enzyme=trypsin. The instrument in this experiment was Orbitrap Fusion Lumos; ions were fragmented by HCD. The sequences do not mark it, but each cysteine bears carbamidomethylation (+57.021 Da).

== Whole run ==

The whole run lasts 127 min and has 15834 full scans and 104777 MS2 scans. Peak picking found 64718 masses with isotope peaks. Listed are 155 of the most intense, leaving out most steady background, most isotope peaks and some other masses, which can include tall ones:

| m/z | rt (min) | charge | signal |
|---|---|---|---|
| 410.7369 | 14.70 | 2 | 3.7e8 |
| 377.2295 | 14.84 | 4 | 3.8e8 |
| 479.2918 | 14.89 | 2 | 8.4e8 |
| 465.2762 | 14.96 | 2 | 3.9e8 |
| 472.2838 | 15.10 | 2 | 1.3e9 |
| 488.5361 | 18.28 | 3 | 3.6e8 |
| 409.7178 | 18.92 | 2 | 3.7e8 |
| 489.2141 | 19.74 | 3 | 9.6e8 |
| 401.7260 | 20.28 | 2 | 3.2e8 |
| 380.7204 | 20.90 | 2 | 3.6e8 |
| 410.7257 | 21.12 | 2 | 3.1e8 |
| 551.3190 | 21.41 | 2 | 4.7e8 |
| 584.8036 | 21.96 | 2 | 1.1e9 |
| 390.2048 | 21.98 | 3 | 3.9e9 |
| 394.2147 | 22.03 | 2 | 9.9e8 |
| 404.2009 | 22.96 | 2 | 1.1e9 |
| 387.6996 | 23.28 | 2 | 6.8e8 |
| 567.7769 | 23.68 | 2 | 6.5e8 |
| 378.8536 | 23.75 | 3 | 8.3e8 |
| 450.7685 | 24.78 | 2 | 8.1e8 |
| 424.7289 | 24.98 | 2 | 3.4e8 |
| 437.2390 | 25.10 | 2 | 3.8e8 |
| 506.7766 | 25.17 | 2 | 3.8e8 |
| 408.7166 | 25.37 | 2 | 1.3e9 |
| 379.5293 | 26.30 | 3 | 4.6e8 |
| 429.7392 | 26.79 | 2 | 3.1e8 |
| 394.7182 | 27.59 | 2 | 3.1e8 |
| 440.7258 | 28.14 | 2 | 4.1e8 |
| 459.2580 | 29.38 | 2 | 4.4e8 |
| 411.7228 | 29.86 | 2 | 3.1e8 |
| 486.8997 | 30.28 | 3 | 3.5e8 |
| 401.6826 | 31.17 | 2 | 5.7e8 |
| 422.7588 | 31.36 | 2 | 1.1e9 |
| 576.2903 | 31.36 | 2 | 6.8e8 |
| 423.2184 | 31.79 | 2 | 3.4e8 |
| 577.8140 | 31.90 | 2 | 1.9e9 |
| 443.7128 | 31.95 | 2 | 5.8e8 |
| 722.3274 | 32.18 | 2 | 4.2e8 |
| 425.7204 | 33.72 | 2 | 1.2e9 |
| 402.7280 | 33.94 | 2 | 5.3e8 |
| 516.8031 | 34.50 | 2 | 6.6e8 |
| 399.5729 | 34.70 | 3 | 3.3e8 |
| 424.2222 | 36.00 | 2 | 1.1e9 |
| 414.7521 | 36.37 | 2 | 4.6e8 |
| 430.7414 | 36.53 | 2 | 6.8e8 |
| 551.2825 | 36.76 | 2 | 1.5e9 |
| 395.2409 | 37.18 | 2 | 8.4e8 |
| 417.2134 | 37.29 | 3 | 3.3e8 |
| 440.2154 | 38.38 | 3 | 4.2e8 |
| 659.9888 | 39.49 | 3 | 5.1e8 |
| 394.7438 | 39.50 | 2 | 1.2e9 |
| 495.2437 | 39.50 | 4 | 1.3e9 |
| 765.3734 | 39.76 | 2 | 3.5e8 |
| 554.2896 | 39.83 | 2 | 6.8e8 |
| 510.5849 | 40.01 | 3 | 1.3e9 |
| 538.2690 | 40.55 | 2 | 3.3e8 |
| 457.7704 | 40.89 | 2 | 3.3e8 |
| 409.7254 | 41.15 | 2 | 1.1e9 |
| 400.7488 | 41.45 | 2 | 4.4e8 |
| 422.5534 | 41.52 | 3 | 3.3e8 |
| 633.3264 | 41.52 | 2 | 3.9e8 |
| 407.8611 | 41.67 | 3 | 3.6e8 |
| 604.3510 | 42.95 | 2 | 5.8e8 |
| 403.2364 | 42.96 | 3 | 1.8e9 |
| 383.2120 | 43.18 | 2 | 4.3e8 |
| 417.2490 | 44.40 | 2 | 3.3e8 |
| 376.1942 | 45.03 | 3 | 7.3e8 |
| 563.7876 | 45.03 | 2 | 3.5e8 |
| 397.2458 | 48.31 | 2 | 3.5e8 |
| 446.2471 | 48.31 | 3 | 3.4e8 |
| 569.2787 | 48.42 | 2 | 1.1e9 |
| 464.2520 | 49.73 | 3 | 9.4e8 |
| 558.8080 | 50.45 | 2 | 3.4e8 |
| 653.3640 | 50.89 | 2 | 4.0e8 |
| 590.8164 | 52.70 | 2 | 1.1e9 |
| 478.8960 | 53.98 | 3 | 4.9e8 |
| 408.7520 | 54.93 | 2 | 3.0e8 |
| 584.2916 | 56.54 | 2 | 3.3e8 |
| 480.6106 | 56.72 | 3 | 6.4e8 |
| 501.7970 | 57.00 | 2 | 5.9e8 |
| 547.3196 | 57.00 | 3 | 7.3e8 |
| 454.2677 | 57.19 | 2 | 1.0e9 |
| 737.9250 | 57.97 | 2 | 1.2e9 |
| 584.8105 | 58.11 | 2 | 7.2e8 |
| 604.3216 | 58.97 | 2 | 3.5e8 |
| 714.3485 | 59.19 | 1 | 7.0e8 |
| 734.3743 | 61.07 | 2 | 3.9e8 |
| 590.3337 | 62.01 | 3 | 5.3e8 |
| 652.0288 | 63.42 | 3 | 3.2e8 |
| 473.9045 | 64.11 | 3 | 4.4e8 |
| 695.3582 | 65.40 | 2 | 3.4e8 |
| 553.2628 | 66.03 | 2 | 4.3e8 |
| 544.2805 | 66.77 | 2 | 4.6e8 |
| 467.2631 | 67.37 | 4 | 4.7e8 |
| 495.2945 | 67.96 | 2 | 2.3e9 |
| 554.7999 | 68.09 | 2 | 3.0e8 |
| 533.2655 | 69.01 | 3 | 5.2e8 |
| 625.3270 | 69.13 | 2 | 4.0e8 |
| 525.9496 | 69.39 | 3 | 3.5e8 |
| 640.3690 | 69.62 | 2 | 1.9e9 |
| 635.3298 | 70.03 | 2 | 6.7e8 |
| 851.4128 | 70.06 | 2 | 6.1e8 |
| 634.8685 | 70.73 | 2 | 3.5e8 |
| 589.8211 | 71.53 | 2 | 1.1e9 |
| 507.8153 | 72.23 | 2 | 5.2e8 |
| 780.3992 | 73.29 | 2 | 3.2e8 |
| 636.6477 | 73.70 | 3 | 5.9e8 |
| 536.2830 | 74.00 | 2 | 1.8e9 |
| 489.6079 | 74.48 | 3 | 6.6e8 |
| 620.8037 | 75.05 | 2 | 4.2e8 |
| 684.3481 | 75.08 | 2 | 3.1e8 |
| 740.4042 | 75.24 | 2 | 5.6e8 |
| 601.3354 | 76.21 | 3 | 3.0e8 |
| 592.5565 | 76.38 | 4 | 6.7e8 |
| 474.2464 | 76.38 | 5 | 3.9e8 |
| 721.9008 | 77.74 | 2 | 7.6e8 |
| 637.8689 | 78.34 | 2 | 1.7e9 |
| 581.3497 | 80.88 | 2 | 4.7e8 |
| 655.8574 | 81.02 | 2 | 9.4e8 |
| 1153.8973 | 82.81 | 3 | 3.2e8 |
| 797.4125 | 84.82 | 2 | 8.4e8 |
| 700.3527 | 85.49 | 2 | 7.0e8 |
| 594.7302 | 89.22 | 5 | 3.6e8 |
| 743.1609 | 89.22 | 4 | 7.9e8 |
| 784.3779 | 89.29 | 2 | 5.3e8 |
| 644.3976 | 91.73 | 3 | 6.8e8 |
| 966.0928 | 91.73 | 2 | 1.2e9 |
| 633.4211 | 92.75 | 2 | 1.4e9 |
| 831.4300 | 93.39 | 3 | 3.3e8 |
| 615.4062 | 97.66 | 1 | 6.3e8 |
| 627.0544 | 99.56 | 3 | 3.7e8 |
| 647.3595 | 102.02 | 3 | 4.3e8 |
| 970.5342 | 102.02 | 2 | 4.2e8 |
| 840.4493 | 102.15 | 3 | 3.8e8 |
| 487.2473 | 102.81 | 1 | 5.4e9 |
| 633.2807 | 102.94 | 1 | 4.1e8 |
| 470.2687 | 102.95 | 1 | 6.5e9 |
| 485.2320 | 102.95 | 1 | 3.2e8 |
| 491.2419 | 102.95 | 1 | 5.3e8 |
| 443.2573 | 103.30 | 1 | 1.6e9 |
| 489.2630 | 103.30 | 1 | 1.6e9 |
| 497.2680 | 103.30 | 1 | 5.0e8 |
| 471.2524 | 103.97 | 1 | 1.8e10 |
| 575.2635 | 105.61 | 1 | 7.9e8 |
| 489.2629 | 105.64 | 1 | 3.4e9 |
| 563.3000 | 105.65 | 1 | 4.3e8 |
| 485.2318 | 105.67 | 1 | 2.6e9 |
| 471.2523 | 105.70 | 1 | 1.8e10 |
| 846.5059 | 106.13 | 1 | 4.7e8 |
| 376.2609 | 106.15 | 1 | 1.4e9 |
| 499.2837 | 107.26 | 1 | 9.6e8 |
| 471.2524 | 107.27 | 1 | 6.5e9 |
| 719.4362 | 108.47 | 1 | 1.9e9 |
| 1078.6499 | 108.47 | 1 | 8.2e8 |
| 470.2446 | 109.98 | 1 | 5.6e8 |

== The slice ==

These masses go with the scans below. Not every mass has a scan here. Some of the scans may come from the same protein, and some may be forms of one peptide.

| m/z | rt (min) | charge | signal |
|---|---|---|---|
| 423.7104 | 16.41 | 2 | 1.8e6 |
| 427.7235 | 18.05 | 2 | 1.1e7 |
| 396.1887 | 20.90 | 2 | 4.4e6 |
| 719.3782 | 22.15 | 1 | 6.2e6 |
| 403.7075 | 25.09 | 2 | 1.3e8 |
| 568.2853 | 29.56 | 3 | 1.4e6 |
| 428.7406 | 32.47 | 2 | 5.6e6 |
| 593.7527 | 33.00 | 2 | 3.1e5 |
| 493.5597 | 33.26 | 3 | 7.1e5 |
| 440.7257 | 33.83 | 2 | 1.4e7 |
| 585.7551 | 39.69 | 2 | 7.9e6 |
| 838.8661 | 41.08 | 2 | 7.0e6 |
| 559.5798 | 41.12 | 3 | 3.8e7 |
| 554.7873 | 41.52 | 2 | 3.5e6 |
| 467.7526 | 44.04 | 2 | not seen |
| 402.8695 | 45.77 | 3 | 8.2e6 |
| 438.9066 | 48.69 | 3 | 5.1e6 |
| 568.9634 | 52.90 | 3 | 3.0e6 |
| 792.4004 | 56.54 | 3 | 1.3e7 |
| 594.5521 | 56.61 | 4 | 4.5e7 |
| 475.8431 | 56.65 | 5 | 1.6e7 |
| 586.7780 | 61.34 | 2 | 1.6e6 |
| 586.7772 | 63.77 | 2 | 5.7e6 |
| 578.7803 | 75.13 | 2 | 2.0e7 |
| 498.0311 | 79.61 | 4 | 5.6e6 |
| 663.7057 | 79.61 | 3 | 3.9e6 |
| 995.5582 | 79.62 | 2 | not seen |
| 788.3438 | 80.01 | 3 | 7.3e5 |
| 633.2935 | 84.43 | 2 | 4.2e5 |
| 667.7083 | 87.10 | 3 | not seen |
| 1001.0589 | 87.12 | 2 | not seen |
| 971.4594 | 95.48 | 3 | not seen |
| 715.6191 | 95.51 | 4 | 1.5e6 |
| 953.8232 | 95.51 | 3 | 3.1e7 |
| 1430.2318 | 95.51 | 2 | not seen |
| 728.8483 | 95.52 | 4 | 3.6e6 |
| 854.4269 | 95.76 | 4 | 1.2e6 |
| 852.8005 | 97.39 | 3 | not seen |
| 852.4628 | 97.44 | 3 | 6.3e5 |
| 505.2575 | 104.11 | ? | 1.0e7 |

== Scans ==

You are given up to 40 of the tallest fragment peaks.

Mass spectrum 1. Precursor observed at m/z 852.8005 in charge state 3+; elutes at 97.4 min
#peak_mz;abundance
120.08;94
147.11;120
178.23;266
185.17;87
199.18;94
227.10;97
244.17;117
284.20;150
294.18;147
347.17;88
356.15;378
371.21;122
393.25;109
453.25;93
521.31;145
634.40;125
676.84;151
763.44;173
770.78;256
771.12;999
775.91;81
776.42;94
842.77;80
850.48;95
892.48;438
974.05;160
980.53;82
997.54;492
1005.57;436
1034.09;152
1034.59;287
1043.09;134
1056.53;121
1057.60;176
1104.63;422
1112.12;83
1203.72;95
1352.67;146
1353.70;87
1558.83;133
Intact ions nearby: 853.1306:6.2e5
Annotated peaks: y(1) +K (147.11), y(2) +F (294.18), y(3) +V (393.25), y(4) +Q (521.31), y(5) +L (634.40), y(6) +E (763.44), y(7) +E (892.48), y(8) +L (1005.57), y(9) +V (1104.63), y(10) +V (1203.72), y(13) +PEE (1558.83), b(3) +VIA (284.20), b(11) (997.54), b(14) +PEE (1352.67), b(10)-H2O (850.48), a(2) (185.17), internal EP (227.10), internal EPE (356.15), imm. F (120.08)
Interpretation: VIALQGAGSAEPEEVVLEELQVFK selected as M+1 - probable

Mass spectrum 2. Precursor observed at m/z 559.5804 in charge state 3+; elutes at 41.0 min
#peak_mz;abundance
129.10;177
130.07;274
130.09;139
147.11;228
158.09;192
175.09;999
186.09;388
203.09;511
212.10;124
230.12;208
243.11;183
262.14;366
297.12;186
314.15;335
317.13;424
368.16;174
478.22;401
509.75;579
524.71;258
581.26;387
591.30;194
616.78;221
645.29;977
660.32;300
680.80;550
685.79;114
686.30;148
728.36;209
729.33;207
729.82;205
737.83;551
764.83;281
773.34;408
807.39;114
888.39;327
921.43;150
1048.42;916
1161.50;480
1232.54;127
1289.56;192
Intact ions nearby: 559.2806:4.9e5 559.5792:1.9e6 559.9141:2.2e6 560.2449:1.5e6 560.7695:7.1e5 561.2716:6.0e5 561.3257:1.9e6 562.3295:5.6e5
Annotated peaks: y(1) +K (147.11), y(2) +D (262.14), y(4) +SE (478.22), y(5) +L (591.30), y(6) +H (728.36), y(7) +C (888.39), y(8) +C (1048.42), y(8) 2+ (524.71), y(9) +I (1161.50), y(9) 2+ (581.26), y(10) +A (1232.54), y(10) 2+ (616.78), y(11) +G (1289.56), y(11) 2+ (645.29), y(12) 2+ +A (680.80), y(13) 2+ +N (737.83), y(14) 2+ +A (773.34), b(2) +MA (203.09), b(3) +N (317.13), y(1)-H2O (129.10), y(1)-NH3 (130.09), y(14)-NH3 2+ (764.83), a(2) (175.09), internal AN-CO (158.09), internal AN (186.09), internal NAG (243.11), internal ANAG (314.15)
Interpretation: MANAGAICCHLSEDK - secure

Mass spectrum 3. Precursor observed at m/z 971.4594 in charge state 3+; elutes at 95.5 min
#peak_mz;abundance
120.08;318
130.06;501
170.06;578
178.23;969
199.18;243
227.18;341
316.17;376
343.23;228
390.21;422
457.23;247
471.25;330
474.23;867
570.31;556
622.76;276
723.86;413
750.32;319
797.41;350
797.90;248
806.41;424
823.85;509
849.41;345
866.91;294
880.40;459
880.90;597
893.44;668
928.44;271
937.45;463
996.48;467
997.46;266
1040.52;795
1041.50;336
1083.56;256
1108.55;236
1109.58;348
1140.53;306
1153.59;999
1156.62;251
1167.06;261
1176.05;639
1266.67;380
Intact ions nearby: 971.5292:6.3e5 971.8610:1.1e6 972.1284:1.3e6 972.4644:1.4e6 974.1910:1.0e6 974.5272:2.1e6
Annotated peaks: y(7) (806.41), y(8) +S (893.44), y(9) +F (1040.52), y(10) +L (1153.59), y(11) +I (1266.67), b(2) +IL (227.18), b(4) +ED (471.25), b(5) +V (570.31), b(12) 2+ (750.32), b(13) 2+ +F (823.85), b(14) 2+ +I (880.40), y(2)-NH3 (316.17), b(15)-NH3 2+ (928.44), a(2) (199.18), internal LEDV (457.23), imm. F (120.08), b(14) 2+ isotope (880.90)
Interpretation: ILEDVKQDDYLNFILFSGDVTTWK with an iron(III) ion in place of three protons (+52.911 Da) (unlocalised) - uncertain

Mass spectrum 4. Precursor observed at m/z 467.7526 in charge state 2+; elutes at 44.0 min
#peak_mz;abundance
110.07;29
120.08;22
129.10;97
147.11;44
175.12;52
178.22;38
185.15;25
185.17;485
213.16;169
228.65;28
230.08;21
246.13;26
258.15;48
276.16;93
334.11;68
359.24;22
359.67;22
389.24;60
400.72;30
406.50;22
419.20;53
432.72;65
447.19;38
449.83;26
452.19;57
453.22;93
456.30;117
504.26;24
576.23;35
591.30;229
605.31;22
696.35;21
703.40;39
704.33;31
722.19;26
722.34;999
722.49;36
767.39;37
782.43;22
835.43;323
Annotated peaks: y(1) +K (147.11), y(2) +E (276.16), y(3) +I (389.24), y(4) +D (504.26), y(5) +S (591.30), y(6) +M (722.34), y(7) +L (835.43), b(2) +VL (213.16), y(1)-H2O (129.10), y(2)-H2O (258.15), y(6)-H2O (704.33), a(2) (185.17), internal MSD (334.11), internal LMSD (447.19)
Interpretation: VLMSDIEK - secure

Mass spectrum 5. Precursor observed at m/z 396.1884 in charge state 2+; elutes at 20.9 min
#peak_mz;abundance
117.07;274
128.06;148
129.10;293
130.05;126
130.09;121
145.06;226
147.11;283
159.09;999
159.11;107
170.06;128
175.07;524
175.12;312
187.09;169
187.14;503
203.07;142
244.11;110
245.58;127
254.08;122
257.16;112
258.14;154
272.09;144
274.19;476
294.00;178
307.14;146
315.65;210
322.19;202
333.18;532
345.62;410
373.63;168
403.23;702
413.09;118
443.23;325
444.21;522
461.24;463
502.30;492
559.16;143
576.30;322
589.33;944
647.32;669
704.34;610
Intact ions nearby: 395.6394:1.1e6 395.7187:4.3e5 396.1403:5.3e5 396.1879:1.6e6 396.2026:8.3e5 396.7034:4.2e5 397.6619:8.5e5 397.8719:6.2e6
Annotated peaks: y(1) +K (147.11), y(3) +GE (333.18), y(4) +Q (461.24), y(5) +W (647.32), y(6) +G (704.34), b(2) +SG (145.06), y(1)-H2O (129.10), y(1)-NH3 (130.09), y(2)-H2O (258.14), y(4)-H2O (443.23), y(4)-NH3 (444.21), y(5)-NH3 2+ (315.65), a(2) (117.07), internal GW (244.11), imm. W (159.09)
Interpretation: SGWQGEK - secure

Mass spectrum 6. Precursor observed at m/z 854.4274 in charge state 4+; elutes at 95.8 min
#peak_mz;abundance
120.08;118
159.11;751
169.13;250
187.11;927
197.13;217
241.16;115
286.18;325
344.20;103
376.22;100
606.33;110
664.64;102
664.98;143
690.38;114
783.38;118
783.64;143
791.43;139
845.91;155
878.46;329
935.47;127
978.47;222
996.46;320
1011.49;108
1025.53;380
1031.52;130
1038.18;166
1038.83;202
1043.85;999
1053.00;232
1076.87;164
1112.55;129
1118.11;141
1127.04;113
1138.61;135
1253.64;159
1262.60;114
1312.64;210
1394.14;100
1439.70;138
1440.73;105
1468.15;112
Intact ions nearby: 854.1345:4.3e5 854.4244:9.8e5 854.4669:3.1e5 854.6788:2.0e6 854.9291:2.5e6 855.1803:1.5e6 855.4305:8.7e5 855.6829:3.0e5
Annotated peaks: y(3) +TQK (376.22), y(6) +NSL (690.38), y(7) +T (791.43), y(8) +S (878.46), y(9) +F (1025.53), y(10) +I (1138.61), y(11) +D (1253.64), y(14) 2+ +HNW (845.91), y(19) 2+ (1112.55), y(21) 2+ +YH (1262.60), y(24) 3+ +FYV (978.47), y(25) 3+ +V (1011.49), y(26) 3+ +P (1043.85), y(27) 3+ +V (1076.87), b(2) +SV (187.11), b(3) +V (286.18), b(22) 2+ (1312.64), a(2) (159.11), internal VP-CO (169.13), internal VP (197.13), internal PVF (344.20), internal PVFYV (606.33), imm. F (120.08)
Interpretation: SVVPVFYVYHYLEAGHNWDIFSTNSLTQK - secure

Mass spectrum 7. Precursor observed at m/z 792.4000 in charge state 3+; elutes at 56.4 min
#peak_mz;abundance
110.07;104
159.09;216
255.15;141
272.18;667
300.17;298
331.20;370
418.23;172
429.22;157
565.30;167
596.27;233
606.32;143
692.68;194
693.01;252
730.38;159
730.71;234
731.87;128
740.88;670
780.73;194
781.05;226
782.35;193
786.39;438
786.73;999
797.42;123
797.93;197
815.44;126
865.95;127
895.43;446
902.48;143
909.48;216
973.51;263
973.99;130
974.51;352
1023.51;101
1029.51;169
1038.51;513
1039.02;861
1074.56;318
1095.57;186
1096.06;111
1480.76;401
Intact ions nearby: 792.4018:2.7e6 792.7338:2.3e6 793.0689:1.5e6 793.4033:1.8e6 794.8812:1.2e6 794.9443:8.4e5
Annotated peaks: y(3) +PSK (331.20), y(4) +S (418.23), y(5) +F (565.30), y(7) +HI (815.44), y(8) +S (902.48), y(9) +A (973.51), y(10) +T (1074.56), y(11) 2+ +H (606.32), y(14) +PAT (1480.76), y(14) 2+ (740.88), y(15) 2+ +I (797.42), y(16) 2+ +H (865.95), y(17) 2+ +S (909.48), y(18) 2+ +E (973.99), y(19) 2+ +E (1038.51), y(19) 3+ (692.68), y(20) 3+ +L (730.38), b(2) +WL (300.17), b(3) +E (429.22), b(6) +ESH (782.35), b(7) +I (895.43), y(14)-H2O 2+ (731.87), y(19)-H2O 2+ (1029.51), a(2) (272.18), prec-H2O 3+ (786.39), prec-NH3 3+ (786.73), imm. H (110.07), imm. W (159.09), y(20) 3+ isotope (730.71), y(19) 2+ isotope (1039.02)
Interpretation: WLEESHIPATHTASHIFSPSK - secure

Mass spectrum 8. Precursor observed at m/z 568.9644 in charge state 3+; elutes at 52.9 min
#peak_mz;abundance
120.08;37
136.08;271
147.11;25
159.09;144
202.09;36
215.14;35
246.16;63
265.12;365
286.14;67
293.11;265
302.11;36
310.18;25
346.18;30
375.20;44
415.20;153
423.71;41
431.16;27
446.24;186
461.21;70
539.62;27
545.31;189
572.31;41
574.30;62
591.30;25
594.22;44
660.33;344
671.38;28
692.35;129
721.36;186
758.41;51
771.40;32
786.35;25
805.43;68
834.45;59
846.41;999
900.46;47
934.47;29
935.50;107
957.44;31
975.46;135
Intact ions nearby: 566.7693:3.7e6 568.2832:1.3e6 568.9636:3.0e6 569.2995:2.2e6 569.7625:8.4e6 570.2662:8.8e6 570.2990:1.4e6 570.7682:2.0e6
Annotated peaks: y(1) +K (147.11), y(5) (591.30), y(6) +T (692.35), y(7) +I (805.43), y(8) +E (934.47), b(7) (771.40)
Interpretation: KTLDANQEITDLESK - favoured

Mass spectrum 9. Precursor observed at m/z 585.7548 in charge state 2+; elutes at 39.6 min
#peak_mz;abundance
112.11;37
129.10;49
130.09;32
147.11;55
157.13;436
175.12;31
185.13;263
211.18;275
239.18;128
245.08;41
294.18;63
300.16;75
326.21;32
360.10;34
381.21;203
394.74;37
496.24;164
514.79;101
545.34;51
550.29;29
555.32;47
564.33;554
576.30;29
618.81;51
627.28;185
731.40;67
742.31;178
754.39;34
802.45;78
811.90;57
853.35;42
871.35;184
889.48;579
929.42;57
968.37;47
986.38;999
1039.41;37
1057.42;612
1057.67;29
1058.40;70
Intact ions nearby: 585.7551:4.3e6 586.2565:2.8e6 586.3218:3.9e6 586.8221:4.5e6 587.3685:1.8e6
Annotated peaks: y(1) +K (147.11), y(4) +YEG (496.24), y(6) +MD (742.31), y(7) +E (871.35), y(8) +D (986.38), b(2) +AL (185.13), b(3) +D (300.16), y(1)-H2O (129.10), y(1)-NH3 (130.09), y(7)-H2O (853.35), y(8)-H2O (968.37), a(2) (157.13), internal DE (245.08)
Interpretation: ALDEMDYEGK - probable

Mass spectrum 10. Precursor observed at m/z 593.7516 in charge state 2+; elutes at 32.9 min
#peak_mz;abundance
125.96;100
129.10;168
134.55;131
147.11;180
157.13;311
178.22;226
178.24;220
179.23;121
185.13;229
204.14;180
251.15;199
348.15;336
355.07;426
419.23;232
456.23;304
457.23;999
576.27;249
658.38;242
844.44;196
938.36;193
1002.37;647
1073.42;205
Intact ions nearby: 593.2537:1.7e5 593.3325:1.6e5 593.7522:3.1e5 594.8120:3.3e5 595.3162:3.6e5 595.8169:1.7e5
Relative to scan 9, the neutral mass is about 15.99 Da heavier. Shared peaks include scan 9's b(2) and y(1). Moved by the same mass: scan 9's y(8) to 1002.37.
Annotated peaks: y(1) +K (147.11), y(2) +G (204.14), y(8) (1002.37), b(2) +AL (185.13), y(1)-H2O (129.10), a(2) (157.13)
Interpretation: ALDEM(ox)DYEGK - probable

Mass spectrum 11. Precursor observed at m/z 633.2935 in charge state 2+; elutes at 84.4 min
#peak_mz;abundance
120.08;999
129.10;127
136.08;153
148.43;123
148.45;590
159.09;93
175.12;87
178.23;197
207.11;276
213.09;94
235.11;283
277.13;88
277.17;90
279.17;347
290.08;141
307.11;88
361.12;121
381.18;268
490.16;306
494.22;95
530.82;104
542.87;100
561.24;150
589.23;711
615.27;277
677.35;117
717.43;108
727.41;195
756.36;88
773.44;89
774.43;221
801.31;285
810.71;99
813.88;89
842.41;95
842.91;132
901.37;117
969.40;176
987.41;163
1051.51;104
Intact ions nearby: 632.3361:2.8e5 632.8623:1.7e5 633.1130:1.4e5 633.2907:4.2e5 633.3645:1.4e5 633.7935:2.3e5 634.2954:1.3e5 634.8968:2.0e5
Annotated peaks: y(2) +FL (279.17), y(6) (677.35), b(2) +CE (290.08), b(3) +A (361.12), b(4) +E (490.16), b(5) +V (589.23), b(7) +PD (801.31), b(9) +VS (987.41), b(9)-H2O (969.40), a(5) (561.24), internal SF-CO (207.11), internal PD (213.09), internal SF (235.11), imm. F (120.08)
Interpretation: CEAEVPDVSFL - secure

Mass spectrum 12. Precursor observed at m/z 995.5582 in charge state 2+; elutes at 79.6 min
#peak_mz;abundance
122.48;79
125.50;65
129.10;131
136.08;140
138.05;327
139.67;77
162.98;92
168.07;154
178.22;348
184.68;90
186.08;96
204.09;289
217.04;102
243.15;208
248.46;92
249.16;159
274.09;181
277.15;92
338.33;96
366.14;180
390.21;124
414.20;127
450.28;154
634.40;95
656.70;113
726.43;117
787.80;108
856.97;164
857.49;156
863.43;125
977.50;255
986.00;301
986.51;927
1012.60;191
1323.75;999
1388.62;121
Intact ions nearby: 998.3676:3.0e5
Annotated peaks: y(4) (450.28), y(6) +AI (634.40), y(10) (1012.60), y(13) +PVD (1323.75), y(14) 2+ +K (726.43), y(16) 2+ +FN (856.97), b(2) +YI (277.15), b(8) (977.50), y(1)-H2O (129.10), a(2) (249.16), internal FNK (390.21), imm. Y (136.08)
Interpretation: YIFNKPVDGHALAIFGVK selected as M+1 - probable

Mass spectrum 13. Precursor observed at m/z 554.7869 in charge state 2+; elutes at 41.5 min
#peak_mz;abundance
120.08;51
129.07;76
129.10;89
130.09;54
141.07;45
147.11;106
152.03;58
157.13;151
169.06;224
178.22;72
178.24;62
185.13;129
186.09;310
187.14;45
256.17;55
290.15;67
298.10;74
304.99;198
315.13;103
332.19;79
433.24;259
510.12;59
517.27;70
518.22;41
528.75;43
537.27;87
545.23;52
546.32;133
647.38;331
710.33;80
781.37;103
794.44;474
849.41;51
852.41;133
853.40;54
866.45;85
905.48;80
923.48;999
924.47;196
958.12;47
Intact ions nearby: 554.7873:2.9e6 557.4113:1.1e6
Annotated peaks: y(1) +K (147.11), y(3) +GQ (332.19), y(4) +T (433.24), y(5) +I (546.32), y(6) +T (647.38), y(7) +F (794.44), y(8) +E (923.48), b(2) +GQ (186.09), b(3) +E (315.13), y(1)-H2O (129.10), y(1)-NH3 (130.09), y(8)-H2O (905.48), y(9)-H2O 2+ (517.27), b(2)-NH3 (169.06), b(3)-NH3 (298.10), b(5)-H2O (545.23), imm. F (120.08)
Interpretation: GQEFTITGQK - secure

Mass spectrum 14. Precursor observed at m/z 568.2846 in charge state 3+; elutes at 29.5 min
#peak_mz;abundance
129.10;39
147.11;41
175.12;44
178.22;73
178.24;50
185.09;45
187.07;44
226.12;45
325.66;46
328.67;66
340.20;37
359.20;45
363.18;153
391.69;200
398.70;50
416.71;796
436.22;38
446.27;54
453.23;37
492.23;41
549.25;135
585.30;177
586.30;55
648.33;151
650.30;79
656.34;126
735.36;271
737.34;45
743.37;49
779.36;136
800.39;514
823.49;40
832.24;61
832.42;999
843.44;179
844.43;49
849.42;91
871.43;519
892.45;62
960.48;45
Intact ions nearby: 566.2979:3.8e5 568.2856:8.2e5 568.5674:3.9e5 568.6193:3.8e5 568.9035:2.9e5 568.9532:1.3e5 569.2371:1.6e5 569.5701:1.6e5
Annotated peaks: y(1) +R (175.12), y(4) +AIS (446.27), y(6) +SD (648.33), y(7) +S (735.36), y(8) +P (832.42), y(8) 2+ (416.71), y(10) +GA (960.48), b(3) +RTT (359.20), b(5) +PE (585.30), b(6) +A (656.34), b(6) 2+ (328.67), b(7) +S (743.37), b(8) +G (800.39), b(9) +A (871.43), b(9) 2+ (436.22), b(7)-H2O 2+ (363.18), b(8)-H2O 2+ (391.69), internal PS (185.09), internal DA (187.07), internal GAP (226.12)
Interpretation: RTTPEASGAPSSDAISR - secure

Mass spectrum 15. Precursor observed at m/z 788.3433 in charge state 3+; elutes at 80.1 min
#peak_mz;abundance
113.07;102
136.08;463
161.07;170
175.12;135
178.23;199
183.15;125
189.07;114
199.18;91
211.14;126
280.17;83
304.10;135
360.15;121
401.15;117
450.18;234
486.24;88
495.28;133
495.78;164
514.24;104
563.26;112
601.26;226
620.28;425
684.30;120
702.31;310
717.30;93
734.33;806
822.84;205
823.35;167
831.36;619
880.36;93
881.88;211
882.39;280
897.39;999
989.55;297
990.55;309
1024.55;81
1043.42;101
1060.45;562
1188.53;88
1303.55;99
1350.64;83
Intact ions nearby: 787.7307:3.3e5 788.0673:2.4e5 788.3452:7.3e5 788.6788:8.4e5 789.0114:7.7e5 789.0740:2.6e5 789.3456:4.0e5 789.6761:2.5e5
Annotated peaks: y(1) +R (175.12), y(3) +CD (450.18), y(4) +L (563.26), y(5) +G (620.28), y(6) +N (734.33), y(7) +Y (897.39), y(8) +Y (1060.45), y(9) +Q (1188.53), y(13) 2+ (831.36), y(14) 2+ +T (881.88), b(2) +GM (189.07), b(3) +D (304.10), b(4) +P (401.15), b(5) +L (514.24), b(6) +S (601.26), b(7) +T (702.31), b(12) (1303.55), y(6)-NH3 (717.30), y(7)-NH3 (880.36), y(8)-NH3 (1043.42), y(13)-NH3 2+ (822.84), b(7)-H2O (684.30), a(2) (161.07), a(5) (486.24), internal PL-CO (183.15), internal PL (211.14), internal PFD (360.15), imm. Y (136.08), y(14) 2+ isotope (882.39)
Interpretation: GMDPLSTPFDNQYYNGLCDR - secure

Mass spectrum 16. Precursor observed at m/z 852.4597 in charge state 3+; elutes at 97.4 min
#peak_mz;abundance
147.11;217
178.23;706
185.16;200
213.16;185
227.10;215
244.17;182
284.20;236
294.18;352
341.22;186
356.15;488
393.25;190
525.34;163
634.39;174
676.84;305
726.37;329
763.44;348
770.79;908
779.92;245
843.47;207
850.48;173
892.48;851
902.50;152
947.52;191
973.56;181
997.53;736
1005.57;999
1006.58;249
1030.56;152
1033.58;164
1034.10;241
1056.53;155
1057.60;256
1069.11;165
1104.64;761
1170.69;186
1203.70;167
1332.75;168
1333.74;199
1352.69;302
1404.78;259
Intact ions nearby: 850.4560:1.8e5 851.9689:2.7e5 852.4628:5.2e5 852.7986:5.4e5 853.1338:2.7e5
Annotated peaks: y(1) +K (147.11), y(2) +F (294.18), y(3) +V (393.25), y(5) +LQ (634.39), y(6) +E (763.44), y(7) +E (892.48), y(8) +L (1005.57), y(9) +V (1104.64), y(10) +V (1203.70), y(11) +E (1332.75), y(13) 2+ +PE (779.92), b(2) +VI (213.16), b(3) +A (284.20), b(5) +LQ (525.34), b(11) (997.53), b(14) +PEE (1352.69), b(10)-H2O (850.48), a(2) (185.16), internal EP (227.10), internal LQV (341.22), internal EPE (356.15), y(11) isotope (1333.74)
Interpretation: VIALQGAGSAEPEEVVLEELQVFK - secure

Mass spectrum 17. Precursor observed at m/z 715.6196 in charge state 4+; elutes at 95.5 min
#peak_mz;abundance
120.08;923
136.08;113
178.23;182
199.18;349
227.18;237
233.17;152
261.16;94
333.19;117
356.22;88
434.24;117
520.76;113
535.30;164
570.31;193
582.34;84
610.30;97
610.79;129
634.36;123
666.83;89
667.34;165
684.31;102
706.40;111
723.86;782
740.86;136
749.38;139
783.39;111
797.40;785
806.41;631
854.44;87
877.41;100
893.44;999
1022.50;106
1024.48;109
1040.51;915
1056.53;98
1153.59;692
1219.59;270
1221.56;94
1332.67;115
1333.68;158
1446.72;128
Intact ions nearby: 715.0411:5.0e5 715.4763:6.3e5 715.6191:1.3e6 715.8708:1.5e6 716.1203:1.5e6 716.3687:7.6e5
Annotated peaks: y(2) +WK (333.19), y(3) +T (434.24), y(5) +VT (634.36), y(6) +D (749.38), y(7) +G (806.41), y(8) +S (893.44), y(9) +F (1040.51), y(9) 2+ (520.76), y(10) +L (1153.59), b(2) +IL (227.18), b(3) +E (356.22), b(5) +DV (570.31), b(9) (1056.53), b(10) +Y (1219.59), b(10) 2+ (610.30), b(11) +L (1332.67), b(11) 2+ (666.83), b(12) +N (1446.72), b(12) 2+ (723.86), b(13) 2+ +F (797.40), y(9)-H2O (1022.50), a(2) (199.18), internal FI-CO (233.17), internal FI (261.16), imm. F (120.08), imm. Y (136.08), b(11) isotope (1333.68)
Interpretation: ILEDVKQDDYLNFILFSGDVTTWK - secure

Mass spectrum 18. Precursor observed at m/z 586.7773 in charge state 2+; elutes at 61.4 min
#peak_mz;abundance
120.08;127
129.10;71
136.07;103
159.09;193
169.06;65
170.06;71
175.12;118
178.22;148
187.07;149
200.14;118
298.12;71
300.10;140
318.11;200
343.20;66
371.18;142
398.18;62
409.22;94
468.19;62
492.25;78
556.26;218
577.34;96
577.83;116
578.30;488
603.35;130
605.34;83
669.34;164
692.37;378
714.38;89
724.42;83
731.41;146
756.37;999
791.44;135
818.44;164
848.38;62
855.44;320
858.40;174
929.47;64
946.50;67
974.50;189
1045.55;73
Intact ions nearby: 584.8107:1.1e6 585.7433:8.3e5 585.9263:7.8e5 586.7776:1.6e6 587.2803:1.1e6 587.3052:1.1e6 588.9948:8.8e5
Annotated peaks: y(1) +R (175.12), y(3) +SF (409.22), y(4) +M(ox) (556.26), y(5) +I (669.34), y(6) +S (756.37), y(7) +V (855.44), b(2) +EG (187.07), b(3) +M (318.11), y(5)-CH4SO (605.34), y(6)-CH4SO (692.37), y(7)-CH4SO (791.44), b(2)-H2O (169.06), b(3)-H2O (300.10), imm. F (120.08)
Interpretation: EGMVSIM(ox)SFR - secure

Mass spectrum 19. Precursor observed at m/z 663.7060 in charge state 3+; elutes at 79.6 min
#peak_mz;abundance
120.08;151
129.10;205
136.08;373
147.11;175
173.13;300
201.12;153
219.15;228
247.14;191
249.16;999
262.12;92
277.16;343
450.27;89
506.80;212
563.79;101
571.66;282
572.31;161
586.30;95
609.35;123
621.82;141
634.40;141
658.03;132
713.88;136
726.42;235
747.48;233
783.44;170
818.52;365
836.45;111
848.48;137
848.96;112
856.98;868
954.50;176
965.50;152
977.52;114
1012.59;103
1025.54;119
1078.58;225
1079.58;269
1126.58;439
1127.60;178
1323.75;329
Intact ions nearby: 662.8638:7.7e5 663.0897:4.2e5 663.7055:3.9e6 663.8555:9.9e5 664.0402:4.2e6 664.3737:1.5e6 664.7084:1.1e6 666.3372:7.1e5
Annotated peaks: y(1) +K (147.11), y(4) +FGV (450.27), y(6) +AI (634.40), y(7) +L (747.48), y(8) +A (818.52), y(10) +GH (1012.59), y(10) 2+ (506.80), y(13) +PVD (1323.75), y(14) 2+ +K (726.42), y(15) 2+ +N (783.44), y(16) 2+ +F (856.98), y(16) 3+ (571.66), y(17) 3+ +I (609.35), b(2) +YI (277.16), b(8) (977.52), b(10) 2+ +GH (586.30), b(11) 2+ +A (621.82), b(13) 2+ +LA (713.88), y(1)-H2O (129.10), y(16)-NH3 2+ (848.48), a(2) (249.16), prec-NH3 3+ (658.03), internal FN (262.12), imm. F (120.08), imm. Y (136.08)
Interpretation: YIFNKPVDGHALAIFGVK - secure

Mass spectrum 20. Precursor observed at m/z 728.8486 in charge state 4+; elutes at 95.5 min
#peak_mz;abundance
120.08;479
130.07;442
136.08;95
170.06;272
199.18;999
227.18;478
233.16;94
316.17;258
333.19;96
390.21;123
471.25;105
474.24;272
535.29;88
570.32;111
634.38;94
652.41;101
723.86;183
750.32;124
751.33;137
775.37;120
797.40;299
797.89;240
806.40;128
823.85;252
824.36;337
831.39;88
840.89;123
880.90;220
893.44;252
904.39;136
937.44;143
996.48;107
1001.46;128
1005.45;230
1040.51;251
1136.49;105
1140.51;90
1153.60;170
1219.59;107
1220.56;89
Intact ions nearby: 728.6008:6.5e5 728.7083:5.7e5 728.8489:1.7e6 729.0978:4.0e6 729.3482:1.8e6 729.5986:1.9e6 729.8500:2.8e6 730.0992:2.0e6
Annotated peaks: y(2) +WK (333.19), y(4) +TT (535.29), y(7) +GDV (806.40), y(8) +S (893.44), y(9) +F (1040.51), y(10) +L (1153.60), b(2) +IL (227.18), b(4) +ED (471.25), b(5) +V (570.32), b(12) 2+ (750.32), b(13) 2+ +F (823.85), y(2)-NH3 (316.17), b(16)-H2O 2+ (1001.46), a(2) (199.18), imm. F (120.08), imm. Y (136.08), b(13) 2+ isotope (824.36)
Interpretation: ILEDVKQDDYLNFILFSGDVTTWK plus an iron(III) ion in place of three protons (+52.911 Da), site not determined - uncertain

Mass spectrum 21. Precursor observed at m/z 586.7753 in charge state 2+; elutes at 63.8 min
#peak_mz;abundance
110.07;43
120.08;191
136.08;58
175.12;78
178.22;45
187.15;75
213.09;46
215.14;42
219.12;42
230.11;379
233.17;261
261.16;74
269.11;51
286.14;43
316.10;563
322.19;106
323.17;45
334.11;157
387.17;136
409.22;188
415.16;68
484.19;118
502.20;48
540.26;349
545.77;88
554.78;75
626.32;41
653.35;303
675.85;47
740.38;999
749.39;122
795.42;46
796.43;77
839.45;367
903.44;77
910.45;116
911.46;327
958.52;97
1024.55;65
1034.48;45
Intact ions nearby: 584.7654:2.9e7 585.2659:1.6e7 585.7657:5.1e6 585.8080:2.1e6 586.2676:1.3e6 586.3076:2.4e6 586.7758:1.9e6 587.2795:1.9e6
Annotated peaks: y(1) +R (175.12), y(2) +F (322.19), y(3) +S (409.22), y(4) +M (540.26), y(5) +I (653.35), y(6) +S (740.38), y(7) +V (839.45), b(3) +EGM(ox) (334.11), b(3)-H2O (316.10), b(4)-H2O (415.16), b(5)-H2O (502.20), prec-CH4SO 2+ (554.78), imm. F (120.08)
Interpretation: EGM(ox)VSIMSFR - secure

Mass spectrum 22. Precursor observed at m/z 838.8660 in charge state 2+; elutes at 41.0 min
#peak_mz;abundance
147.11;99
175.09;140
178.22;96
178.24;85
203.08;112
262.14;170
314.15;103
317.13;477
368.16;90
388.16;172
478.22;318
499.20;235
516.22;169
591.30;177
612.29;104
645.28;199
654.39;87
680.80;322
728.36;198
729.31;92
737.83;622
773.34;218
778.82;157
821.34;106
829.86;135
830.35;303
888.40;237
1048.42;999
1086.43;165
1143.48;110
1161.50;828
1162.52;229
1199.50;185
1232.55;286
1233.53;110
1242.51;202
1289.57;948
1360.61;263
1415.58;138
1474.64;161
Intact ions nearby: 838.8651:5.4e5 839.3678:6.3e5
Same neutral mass as scan 2, in a different charge state and at about the same time. The peaks in common include that scan's y(8), y(9), y(10), y(11), y(11) 2+, y(12) 2+, y(13) 2+ and y(14) 2+.
Annotated peaks: y(1) +K (147.11), y(2) +D (262.14), y(4) +SE (478.22), y(5) +L (591.30), y(6) +H (728.36), y(7) +C (888.40), y(8) +C (1048.42), y(9) +I (1161.50), y(10) +A (1232.55), y(11) +G (1289.57), y(11) 2+ (645.28), y(12) +A (1360.61), y(12) 2+ (680.80), y(13) +N (1474.64), y(13) 2+ (737.83), y(14) 2+ +A (773.34), b(2) +MA (203.08), b(3) +N (317.13), b(4) +A (388.16), b(6) +GA (516.22), b(10) (1086.43), b(11) +L (1199.50), b(13) +SE (1415.58), y(9)-H2O (1143.48), y(13)-NH3 2+ (729.31), b(6)-NH3 (499.20), b(7)-NH3 (612.29), a(2) (175.09), prec-H2O 2+ (829.86), prec-NH3 2+ (830.35), internal ANAG (314.15)
Interpretation: MANAGAICCHLSEDK - secure

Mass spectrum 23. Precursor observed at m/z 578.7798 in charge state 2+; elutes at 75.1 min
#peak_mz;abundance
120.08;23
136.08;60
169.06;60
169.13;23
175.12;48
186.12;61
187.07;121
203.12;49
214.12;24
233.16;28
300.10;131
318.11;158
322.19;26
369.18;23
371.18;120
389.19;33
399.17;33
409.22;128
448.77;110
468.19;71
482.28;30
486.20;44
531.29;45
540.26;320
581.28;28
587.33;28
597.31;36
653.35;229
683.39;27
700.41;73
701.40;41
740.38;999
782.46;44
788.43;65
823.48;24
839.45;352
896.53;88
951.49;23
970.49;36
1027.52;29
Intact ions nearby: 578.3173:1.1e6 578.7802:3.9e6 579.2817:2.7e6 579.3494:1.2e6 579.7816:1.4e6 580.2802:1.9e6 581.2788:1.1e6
Relative to scan 21, the neutral mass is about 15.99 Da lighter. Recurring here: scan 21's y(1), y(2), y(3), y(4), y(5), y(6) and y(7). Shifted by that mass: scan 21's b(3) to 318.11.
Annotated peaks: y(1) +R (175.12), y(2) +F (322.19), y(3) +S (409.22), y(4) +M (540.26), y(5) +I (653.35), y(6) +S (740.38), y(7) +V (839.45), y(8) +M (970.49), y(9) +G (1027.52), b(2) +EG (187.07), b(3) +M (318.11), b(2)-H2O (169.06), b(3)-H2O (300.10), b(4)-H2O (399.17), b(5)-H2O (486.20), imm. F (120.08)
Interpretation: EGMVSIMSFR - secure
Another precursor seems to contribute: LGLHYVVYSGLENIR [z=3] - y(4) (531.29), b(6) (683.39), y(6) (701.40), b(7) (782.46), y(7) (788.43), y(8) (951.49)

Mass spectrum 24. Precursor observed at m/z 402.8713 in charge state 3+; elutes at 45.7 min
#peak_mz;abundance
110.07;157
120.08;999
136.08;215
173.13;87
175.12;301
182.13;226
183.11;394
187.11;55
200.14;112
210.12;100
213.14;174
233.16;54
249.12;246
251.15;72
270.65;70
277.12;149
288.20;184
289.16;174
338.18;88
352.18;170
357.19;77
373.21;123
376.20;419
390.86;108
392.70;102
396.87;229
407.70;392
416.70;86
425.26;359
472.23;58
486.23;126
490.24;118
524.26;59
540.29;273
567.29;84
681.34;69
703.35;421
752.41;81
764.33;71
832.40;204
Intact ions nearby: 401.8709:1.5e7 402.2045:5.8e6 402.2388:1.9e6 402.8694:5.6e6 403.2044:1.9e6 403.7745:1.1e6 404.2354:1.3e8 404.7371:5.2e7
Annotated peaks: y(1) +R (175.12), y(2) +I (288.20), y(3) +H (425.26), y(3) 2+ (213.14), y(4) +D (540.29), y(4) 2+ (270.65), y(5) +Y (703.35), y(5) 2+ (352.18), y(6) +E (832.40), y(6) 2+ (416.70), y(7) 2+ +F (490.24), y(6)-H2O 2+ (407.70), b(2)-H2O (210.12), b(3)-H2O (357.19), b(4)-H2O (486.23), b(6)-H2O (764.33), a(2) (200.14), prec-H2O 3+ (396.87), internal FE-CO (249.12), internal HI (251.15), internal FE (277.12), imm. H (110.07), imm. F (120.08), imm. Y (136.08)
Interpretation: QVFEYDHIR - secure

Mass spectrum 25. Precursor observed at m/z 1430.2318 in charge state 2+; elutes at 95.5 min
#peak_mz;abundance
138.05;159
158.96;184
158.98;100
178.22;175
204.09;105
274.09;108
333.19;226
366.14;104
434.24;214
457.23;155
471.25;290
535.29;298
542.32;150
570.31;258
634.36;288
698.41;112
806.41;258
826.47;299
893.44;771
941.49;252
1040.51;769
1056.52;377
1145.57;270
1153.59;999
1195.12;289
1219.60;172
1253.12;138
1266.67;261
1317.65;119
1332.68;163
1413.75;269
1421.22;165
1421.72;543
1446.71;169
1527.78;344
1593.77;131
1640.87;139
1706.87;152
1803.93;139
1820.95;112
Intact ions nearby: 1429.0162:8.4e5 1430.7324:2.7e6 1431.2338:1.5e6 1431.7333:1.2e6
The same neutral mass as scan 17, at another charge and at about the same time. Recurring here: that scan's b(12), y(2), y(3), y(5), y(7), y(8), y(9) and y(10).
Annotated peaks: y(2) +WK (333.19), y(3) +T (434.24), y(4) +T (535.29), y(5) +V (634.36), y(7) +GD (806.41), y(8) +S (893.44), y(9) +F (1040.51), y(10) +L (1153.59), y(11) +I (1266.67), y(12) +F (1413.75), y(13) +N (1527.78), y(14) +L (1640.87), y(15) +Y (1803.93), y(19) 2+ (1145.57), y(20) 2+ +V (1195.12), b(4) (471.25), b(5) +V (570.31), b(6) +K (698.41), b(7) +Q (826.47), b(8) +D (941.49), b(9) +D (1056.52), b(10) +Y (1219.60), b(11) +L (1332.68), b(12) +N (1446.71), b(13) +F (1593.77), b(14) +I (1706.87), a(5) (542.32), prec-H2O 2+ (1421.22), prec-NH3 2+ (1421.72), internal LEDV (457.23)
Interpretation: ILEDVKQDDYLNFILFSGDVTTWK - secure

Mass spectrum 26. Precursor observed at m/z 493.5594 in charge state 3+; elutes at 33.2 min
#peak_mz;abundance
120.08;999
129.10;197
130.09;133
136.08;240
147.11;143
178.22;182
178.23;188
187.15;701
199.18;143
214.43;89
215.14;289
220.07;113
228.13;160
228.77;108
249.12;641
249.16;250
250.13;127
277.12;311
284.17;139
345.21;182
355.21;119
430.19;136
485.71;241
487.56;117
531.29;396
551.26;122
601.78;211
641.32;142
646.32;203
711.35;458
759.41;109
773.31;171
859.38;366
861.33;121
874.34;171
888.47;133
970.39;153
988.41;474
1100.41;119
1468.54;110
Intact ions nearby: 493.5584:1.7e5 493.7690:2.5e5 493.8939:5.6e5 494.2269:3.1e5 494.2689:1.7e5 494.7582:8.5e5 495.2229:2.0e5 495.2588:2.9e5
Annotated peaks: y(1) +K (147.11), y(2) +H (284.17), y(3) +A (355.21), y(7) (859.38), y(7) 2+ (430.19), y(8) +E (988.41), y(9) 2+ +L (551.26), y(10) 2+ +T (601.78), b(2) +FE (277.12), y(1)-H2O (129.10), y(1)-NH3 (130.09), y(8)-H2O 2+ (485.71), a(2) (249.12), prec-H2O 3+ (487.56), internal TL-CO (187.15), internal TL (215.14), imm. F (120.08)
Interpretation: FETLESCQEAHK - secure

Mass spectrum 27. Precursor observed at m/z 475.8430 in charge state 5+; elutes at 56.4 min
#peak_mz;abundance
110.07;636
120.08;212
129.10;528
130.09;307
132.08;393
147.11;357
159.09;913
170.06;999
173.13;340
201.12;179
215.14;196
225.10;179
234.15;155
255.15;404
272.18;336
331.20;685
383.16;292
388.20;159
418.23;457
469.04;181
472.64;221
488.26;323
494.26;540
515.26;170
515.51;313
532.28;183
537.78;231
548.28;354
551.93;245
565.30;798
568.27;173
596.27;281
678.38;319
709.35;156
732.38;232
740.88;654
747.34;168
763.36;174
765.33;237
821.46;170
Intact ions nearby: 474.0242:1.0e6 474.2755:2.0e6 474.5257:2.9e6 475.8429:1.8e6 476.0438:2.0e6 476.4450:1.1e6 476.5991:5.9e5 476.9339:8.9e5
The same neutral mass as scan 7, at another charge and at about the same time. Shared peaks include that scan's y(3), y(4), y(5) and y(14) 2+.
Annotated peaks: y(1) +K (147.11), y(2) +S (234.15), y(3) +P (331.20), y(4) +S (418.23), y(5) +F (565.30), y(6) +I (678.38), y(10) 2+ (537.78), y(14) 2+ (740.88), y(14) 3+ (494.26), y(1)-H2O (129.10), y(1)-NH3 (130.09), y(14)-NH3 2+ (732.38), a(2) (272.18), internal SH (225.10), imm. H (110.07), imm. F (120.08), imm. W (159.09)
Interpretation: WLEESHIPATHTASHIFSPSK - probable

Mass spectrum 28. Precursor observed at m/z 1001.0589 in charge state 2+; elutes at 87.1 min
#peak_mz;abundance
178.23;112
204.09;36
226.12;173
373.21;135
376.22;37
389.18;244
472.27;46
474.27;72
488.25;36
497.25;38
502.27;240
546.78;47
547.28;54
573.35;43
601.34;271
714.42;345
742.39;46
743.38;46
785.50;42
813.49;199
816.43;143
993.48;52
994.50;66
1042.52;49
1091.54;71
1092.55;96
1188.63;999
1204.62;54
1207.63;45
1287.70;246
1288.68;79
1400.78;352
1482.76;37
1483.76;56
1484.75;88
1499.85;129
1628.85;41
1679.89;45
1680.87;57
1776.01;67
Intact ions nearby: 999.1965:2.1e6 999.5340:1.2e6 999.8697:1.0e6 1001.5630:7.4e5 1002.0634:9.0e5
Annotated peaks: y(3) +PEK (373.21), y(4) +V (472.27), y(11) (1188.63), y(12) +V (1287.70), y(13) +L (1400.78), y(14) +V (1499.85), y(16) +YL (1776.01), b(2) +PQ (226.12), b(3) +Y (389.18), b(4) +L (502.27), b(5) +V (601.34), b(6) +L (714.42), b(7) +V (813.49), a(4) (474.27), a(7) (785.50), internal YLV (376.22)
Interpretation: PQYLVLVPSQLYAGVPEK - probable

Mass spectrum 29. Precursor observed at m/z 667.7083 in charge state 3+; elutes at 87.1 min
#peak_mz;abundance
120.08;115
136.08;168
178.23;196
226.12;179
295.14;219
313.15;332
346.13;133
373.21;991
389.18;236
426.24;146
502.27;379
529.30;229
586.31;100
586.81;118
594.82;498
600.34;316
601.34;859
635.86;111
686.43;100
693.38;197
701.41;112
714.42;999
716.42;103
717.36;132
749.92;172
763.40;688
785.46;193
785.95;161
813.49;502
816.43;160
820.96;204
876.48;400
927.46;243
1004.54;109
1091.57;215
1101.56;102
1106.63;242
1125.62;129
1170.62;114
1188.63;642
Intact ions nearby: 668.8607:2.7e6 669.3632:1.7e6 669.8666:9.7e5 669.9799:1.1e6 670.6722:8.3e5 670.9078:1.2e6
Same neutral mass as scan 28, in a different charge state and at about the same time. Shared peaks include scan 28's b(2), b(3), b(4), b(5), b(6), b(7), y(3) and y(11).
Annotated peaks: y(3) +PEK (373.21), y(5) +GV (529.30), y(6) +A (600.34), y(7) +Y (763.40), y(8) +L (876.48), y(9) +Q (1004.54), y(10) +S (1091.57), y(11) +P (1188.63), y(11) 2+ (594.82), b(2) +PQ (226.12), b(3) +Y (389.18), b(4) +L (502.27), b(5) +V (601.34), b(6) +L (714.42), b(7) +V (813.49), b(10) +PSQ (1125.62), y(11)-H2O (1170.62), y(11)-NH3 2+ (586.31), a(6) (686.43), internal PSQ-H2O (295.14), internal PSQ (313.15), internal PSQL (426.24), imm. Y (136.08), y(11)-NH3 2+ isotope (586.81)
Interpretation: PQYLVLVPSQLYAGVPEK - secure

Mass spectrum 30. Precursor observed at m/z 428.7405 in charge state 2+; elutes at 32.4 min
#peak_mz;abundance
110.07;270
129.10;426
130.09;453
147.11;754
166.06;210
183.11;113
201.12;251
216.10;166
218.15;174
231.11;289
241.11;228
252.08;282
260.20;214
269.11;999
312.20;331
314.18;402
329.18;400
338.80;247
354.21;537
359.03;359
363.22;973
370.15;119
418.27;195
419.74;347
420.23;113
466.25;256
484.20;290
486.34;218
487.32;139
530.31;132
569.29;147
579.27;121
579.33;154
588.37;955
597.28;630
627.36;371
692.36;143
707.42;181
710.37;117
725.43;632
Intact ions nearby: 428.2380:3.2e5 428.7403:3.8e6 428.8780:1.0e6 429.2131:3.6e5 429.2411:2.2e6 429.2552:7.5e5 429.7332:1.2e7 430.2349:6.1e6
Annotated peaks: y(1) +K (147.11), y(2) +L (260.20), y(4) +NL (487.32), y(5) +T (588.37), y(6) +H (725.43), y(6) 2+ (363.22), b(2) +MH (269.11), b(3) +T (370.15), b(4) +N (484.20), b(5) +L (597.28), b(6) +L (710.37), y(1)-H2O (129.10), y(1)-NH3 (130.09), y(6)-H2O (707.42), y(6)-H2O 2+ (354.21), b(5)-H2O (579.27), b(6)-H2O (692.36), a(2) (241.11), a(5) (569.29), prec-H2O 2+ (419.74), prec-NH3 2+ (420.23), internal TN (216.10), internal TNL (329.18), imm. H (110.07)
Interpretation: MHTNLLK - secure

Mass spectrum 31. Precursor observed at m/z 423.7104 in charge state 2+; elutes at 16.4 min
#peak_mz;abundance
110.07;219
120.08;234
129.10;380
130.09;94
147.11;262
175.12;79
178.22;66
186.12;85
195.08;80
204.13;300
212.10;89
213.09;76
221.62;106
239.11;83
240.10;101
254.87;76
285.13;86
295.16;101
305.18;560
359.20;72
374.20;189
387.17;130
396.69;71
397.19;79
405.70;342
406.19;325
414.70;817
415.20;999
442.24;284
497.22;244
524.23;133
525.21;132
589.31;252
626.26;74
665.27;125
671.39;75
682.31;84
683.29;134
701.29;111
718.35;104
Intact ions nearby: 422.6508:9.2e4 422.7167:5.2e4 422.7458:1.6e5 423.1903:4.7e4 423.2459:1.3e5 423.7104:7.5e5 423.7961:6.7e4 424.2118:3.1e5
Annotated peaks: y(1) +K (147.11), y(2) +G (204.13), y(3) +T (305.18), y(4) +H (442.24), y(4) 2+ (221.62), y(5) +F (589.31), y(5) 2+ (295.16), y(6) +E (718.35), y(1)-H2O (129.10), y(1)-NH3 (130.09), y(2)-H2O (186.12), b(2)-H2O (240.10), b(3)-H2O (387.17), b(4)-H2O (524.23), b(4)-NH3 (525.21), b(5)-NH3 (626.26), prec-H2O 2+ (414.70), prec-NH3 2+ (415.20), internal HT (239.11), internal FH (285.13), imm. H (110.07), imm. F (120.08)
Interpretation: QEFHTGK - secure

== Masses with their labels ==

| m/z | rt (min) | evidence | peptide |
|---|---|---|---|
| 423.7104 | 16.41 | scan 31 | QEFHTGK |
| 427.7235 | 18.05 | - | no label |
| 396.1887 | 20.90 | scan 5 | SGWQGEK |
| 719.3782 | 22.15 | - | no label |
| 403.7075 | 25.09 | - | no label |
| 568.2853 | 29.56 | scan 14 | RTTPEASGAPSSDAISR |
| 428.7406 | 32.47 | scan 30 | MHTNLLK |
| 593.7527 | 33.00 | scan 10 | ALDEM(ox)DYEGK |
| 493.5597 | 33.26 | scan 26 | FETLESCQEAHK |
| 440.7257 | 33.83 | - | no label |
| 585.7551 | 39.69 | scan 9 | ALDEMDYEGK |
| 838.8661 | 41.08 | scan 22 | MANAGAICCHLSEDK |
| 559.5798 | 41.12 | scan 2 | MANAGAICCHLSEDK |
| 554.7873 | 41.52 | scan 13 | GQEFTITGQK |
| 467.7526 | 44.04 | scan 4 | VLMSDIEK |
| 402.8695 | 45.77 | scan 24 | QVFEYDHIR |
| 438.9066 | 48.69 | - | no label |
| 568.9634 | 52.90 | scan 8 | KTLDANQEITDLESK (uncertain) |
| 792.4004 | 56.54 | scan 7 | WLEESHIPATHTASHIFSPSK |
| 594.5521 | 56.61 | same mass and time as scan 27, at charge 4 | WLEESHIPATHTASHIFSPSK |
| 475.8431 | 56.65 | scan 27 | WLEESHIPATHTASHIFSPSK |
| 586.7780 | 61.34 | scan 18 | EGMVSIM(ox)SFR |
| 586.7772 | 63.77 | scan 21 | EGM(ox)VSIMSFR |
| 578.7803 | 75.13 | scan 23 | EGMVSIMSFR |
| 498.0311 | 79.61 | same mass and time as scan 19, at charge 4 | YIFNKPVDGHALAIFGVK |
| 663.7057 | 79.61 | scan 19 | YIFNKPVDGHALAIFGVK |
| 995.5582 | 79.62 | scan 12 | YIFNKPVDGHALAIFGVK selected as M+1 |
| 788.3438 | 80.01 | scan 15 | GMDPLSTPFDNQYYNGLCDR |
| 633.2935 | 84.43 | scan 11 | CEAEVPDVSFL |
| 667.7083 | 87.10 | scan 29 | PQYLVLVPSQLYAGVPEK |
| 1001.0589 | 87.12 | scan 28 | PQYLVLVPSQLYAGVPEK |
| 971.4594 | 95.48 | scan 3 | ILEDVKQDDYLNFILFSGDVTTWK, carrying an iron(III) ion in place of three protons (+52.911 Da) at an undetermined site (only a guess) |
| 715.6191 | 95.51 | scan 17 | ILEDVKQDDYLNFILFSGDVTTWK |
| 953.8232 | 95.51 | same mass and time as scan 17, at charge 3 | ILEDVKQDDYLNFILFSGDVTTWK |
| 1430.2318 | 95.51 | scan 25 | ILEDVKQDDYLNFILFSGDVTTWK |
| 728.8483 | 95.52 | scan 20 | ILEDVKQDDYLNFILFSGDVTTWK with an iron(III) ion in place of three protons (+52.911 Da) (unlocalised) (only a guess) |
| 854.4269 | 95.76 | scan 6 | SVVPVFYVYHYLEAGHNWDIFSTNSLTQK |
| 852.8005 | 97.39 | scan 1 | VIALQGAGSAEPEEVVLEELQVFK selected as M+1 |
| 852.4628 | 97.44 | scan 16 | VIALQGAGSAEPEEVVLEELQVFK |
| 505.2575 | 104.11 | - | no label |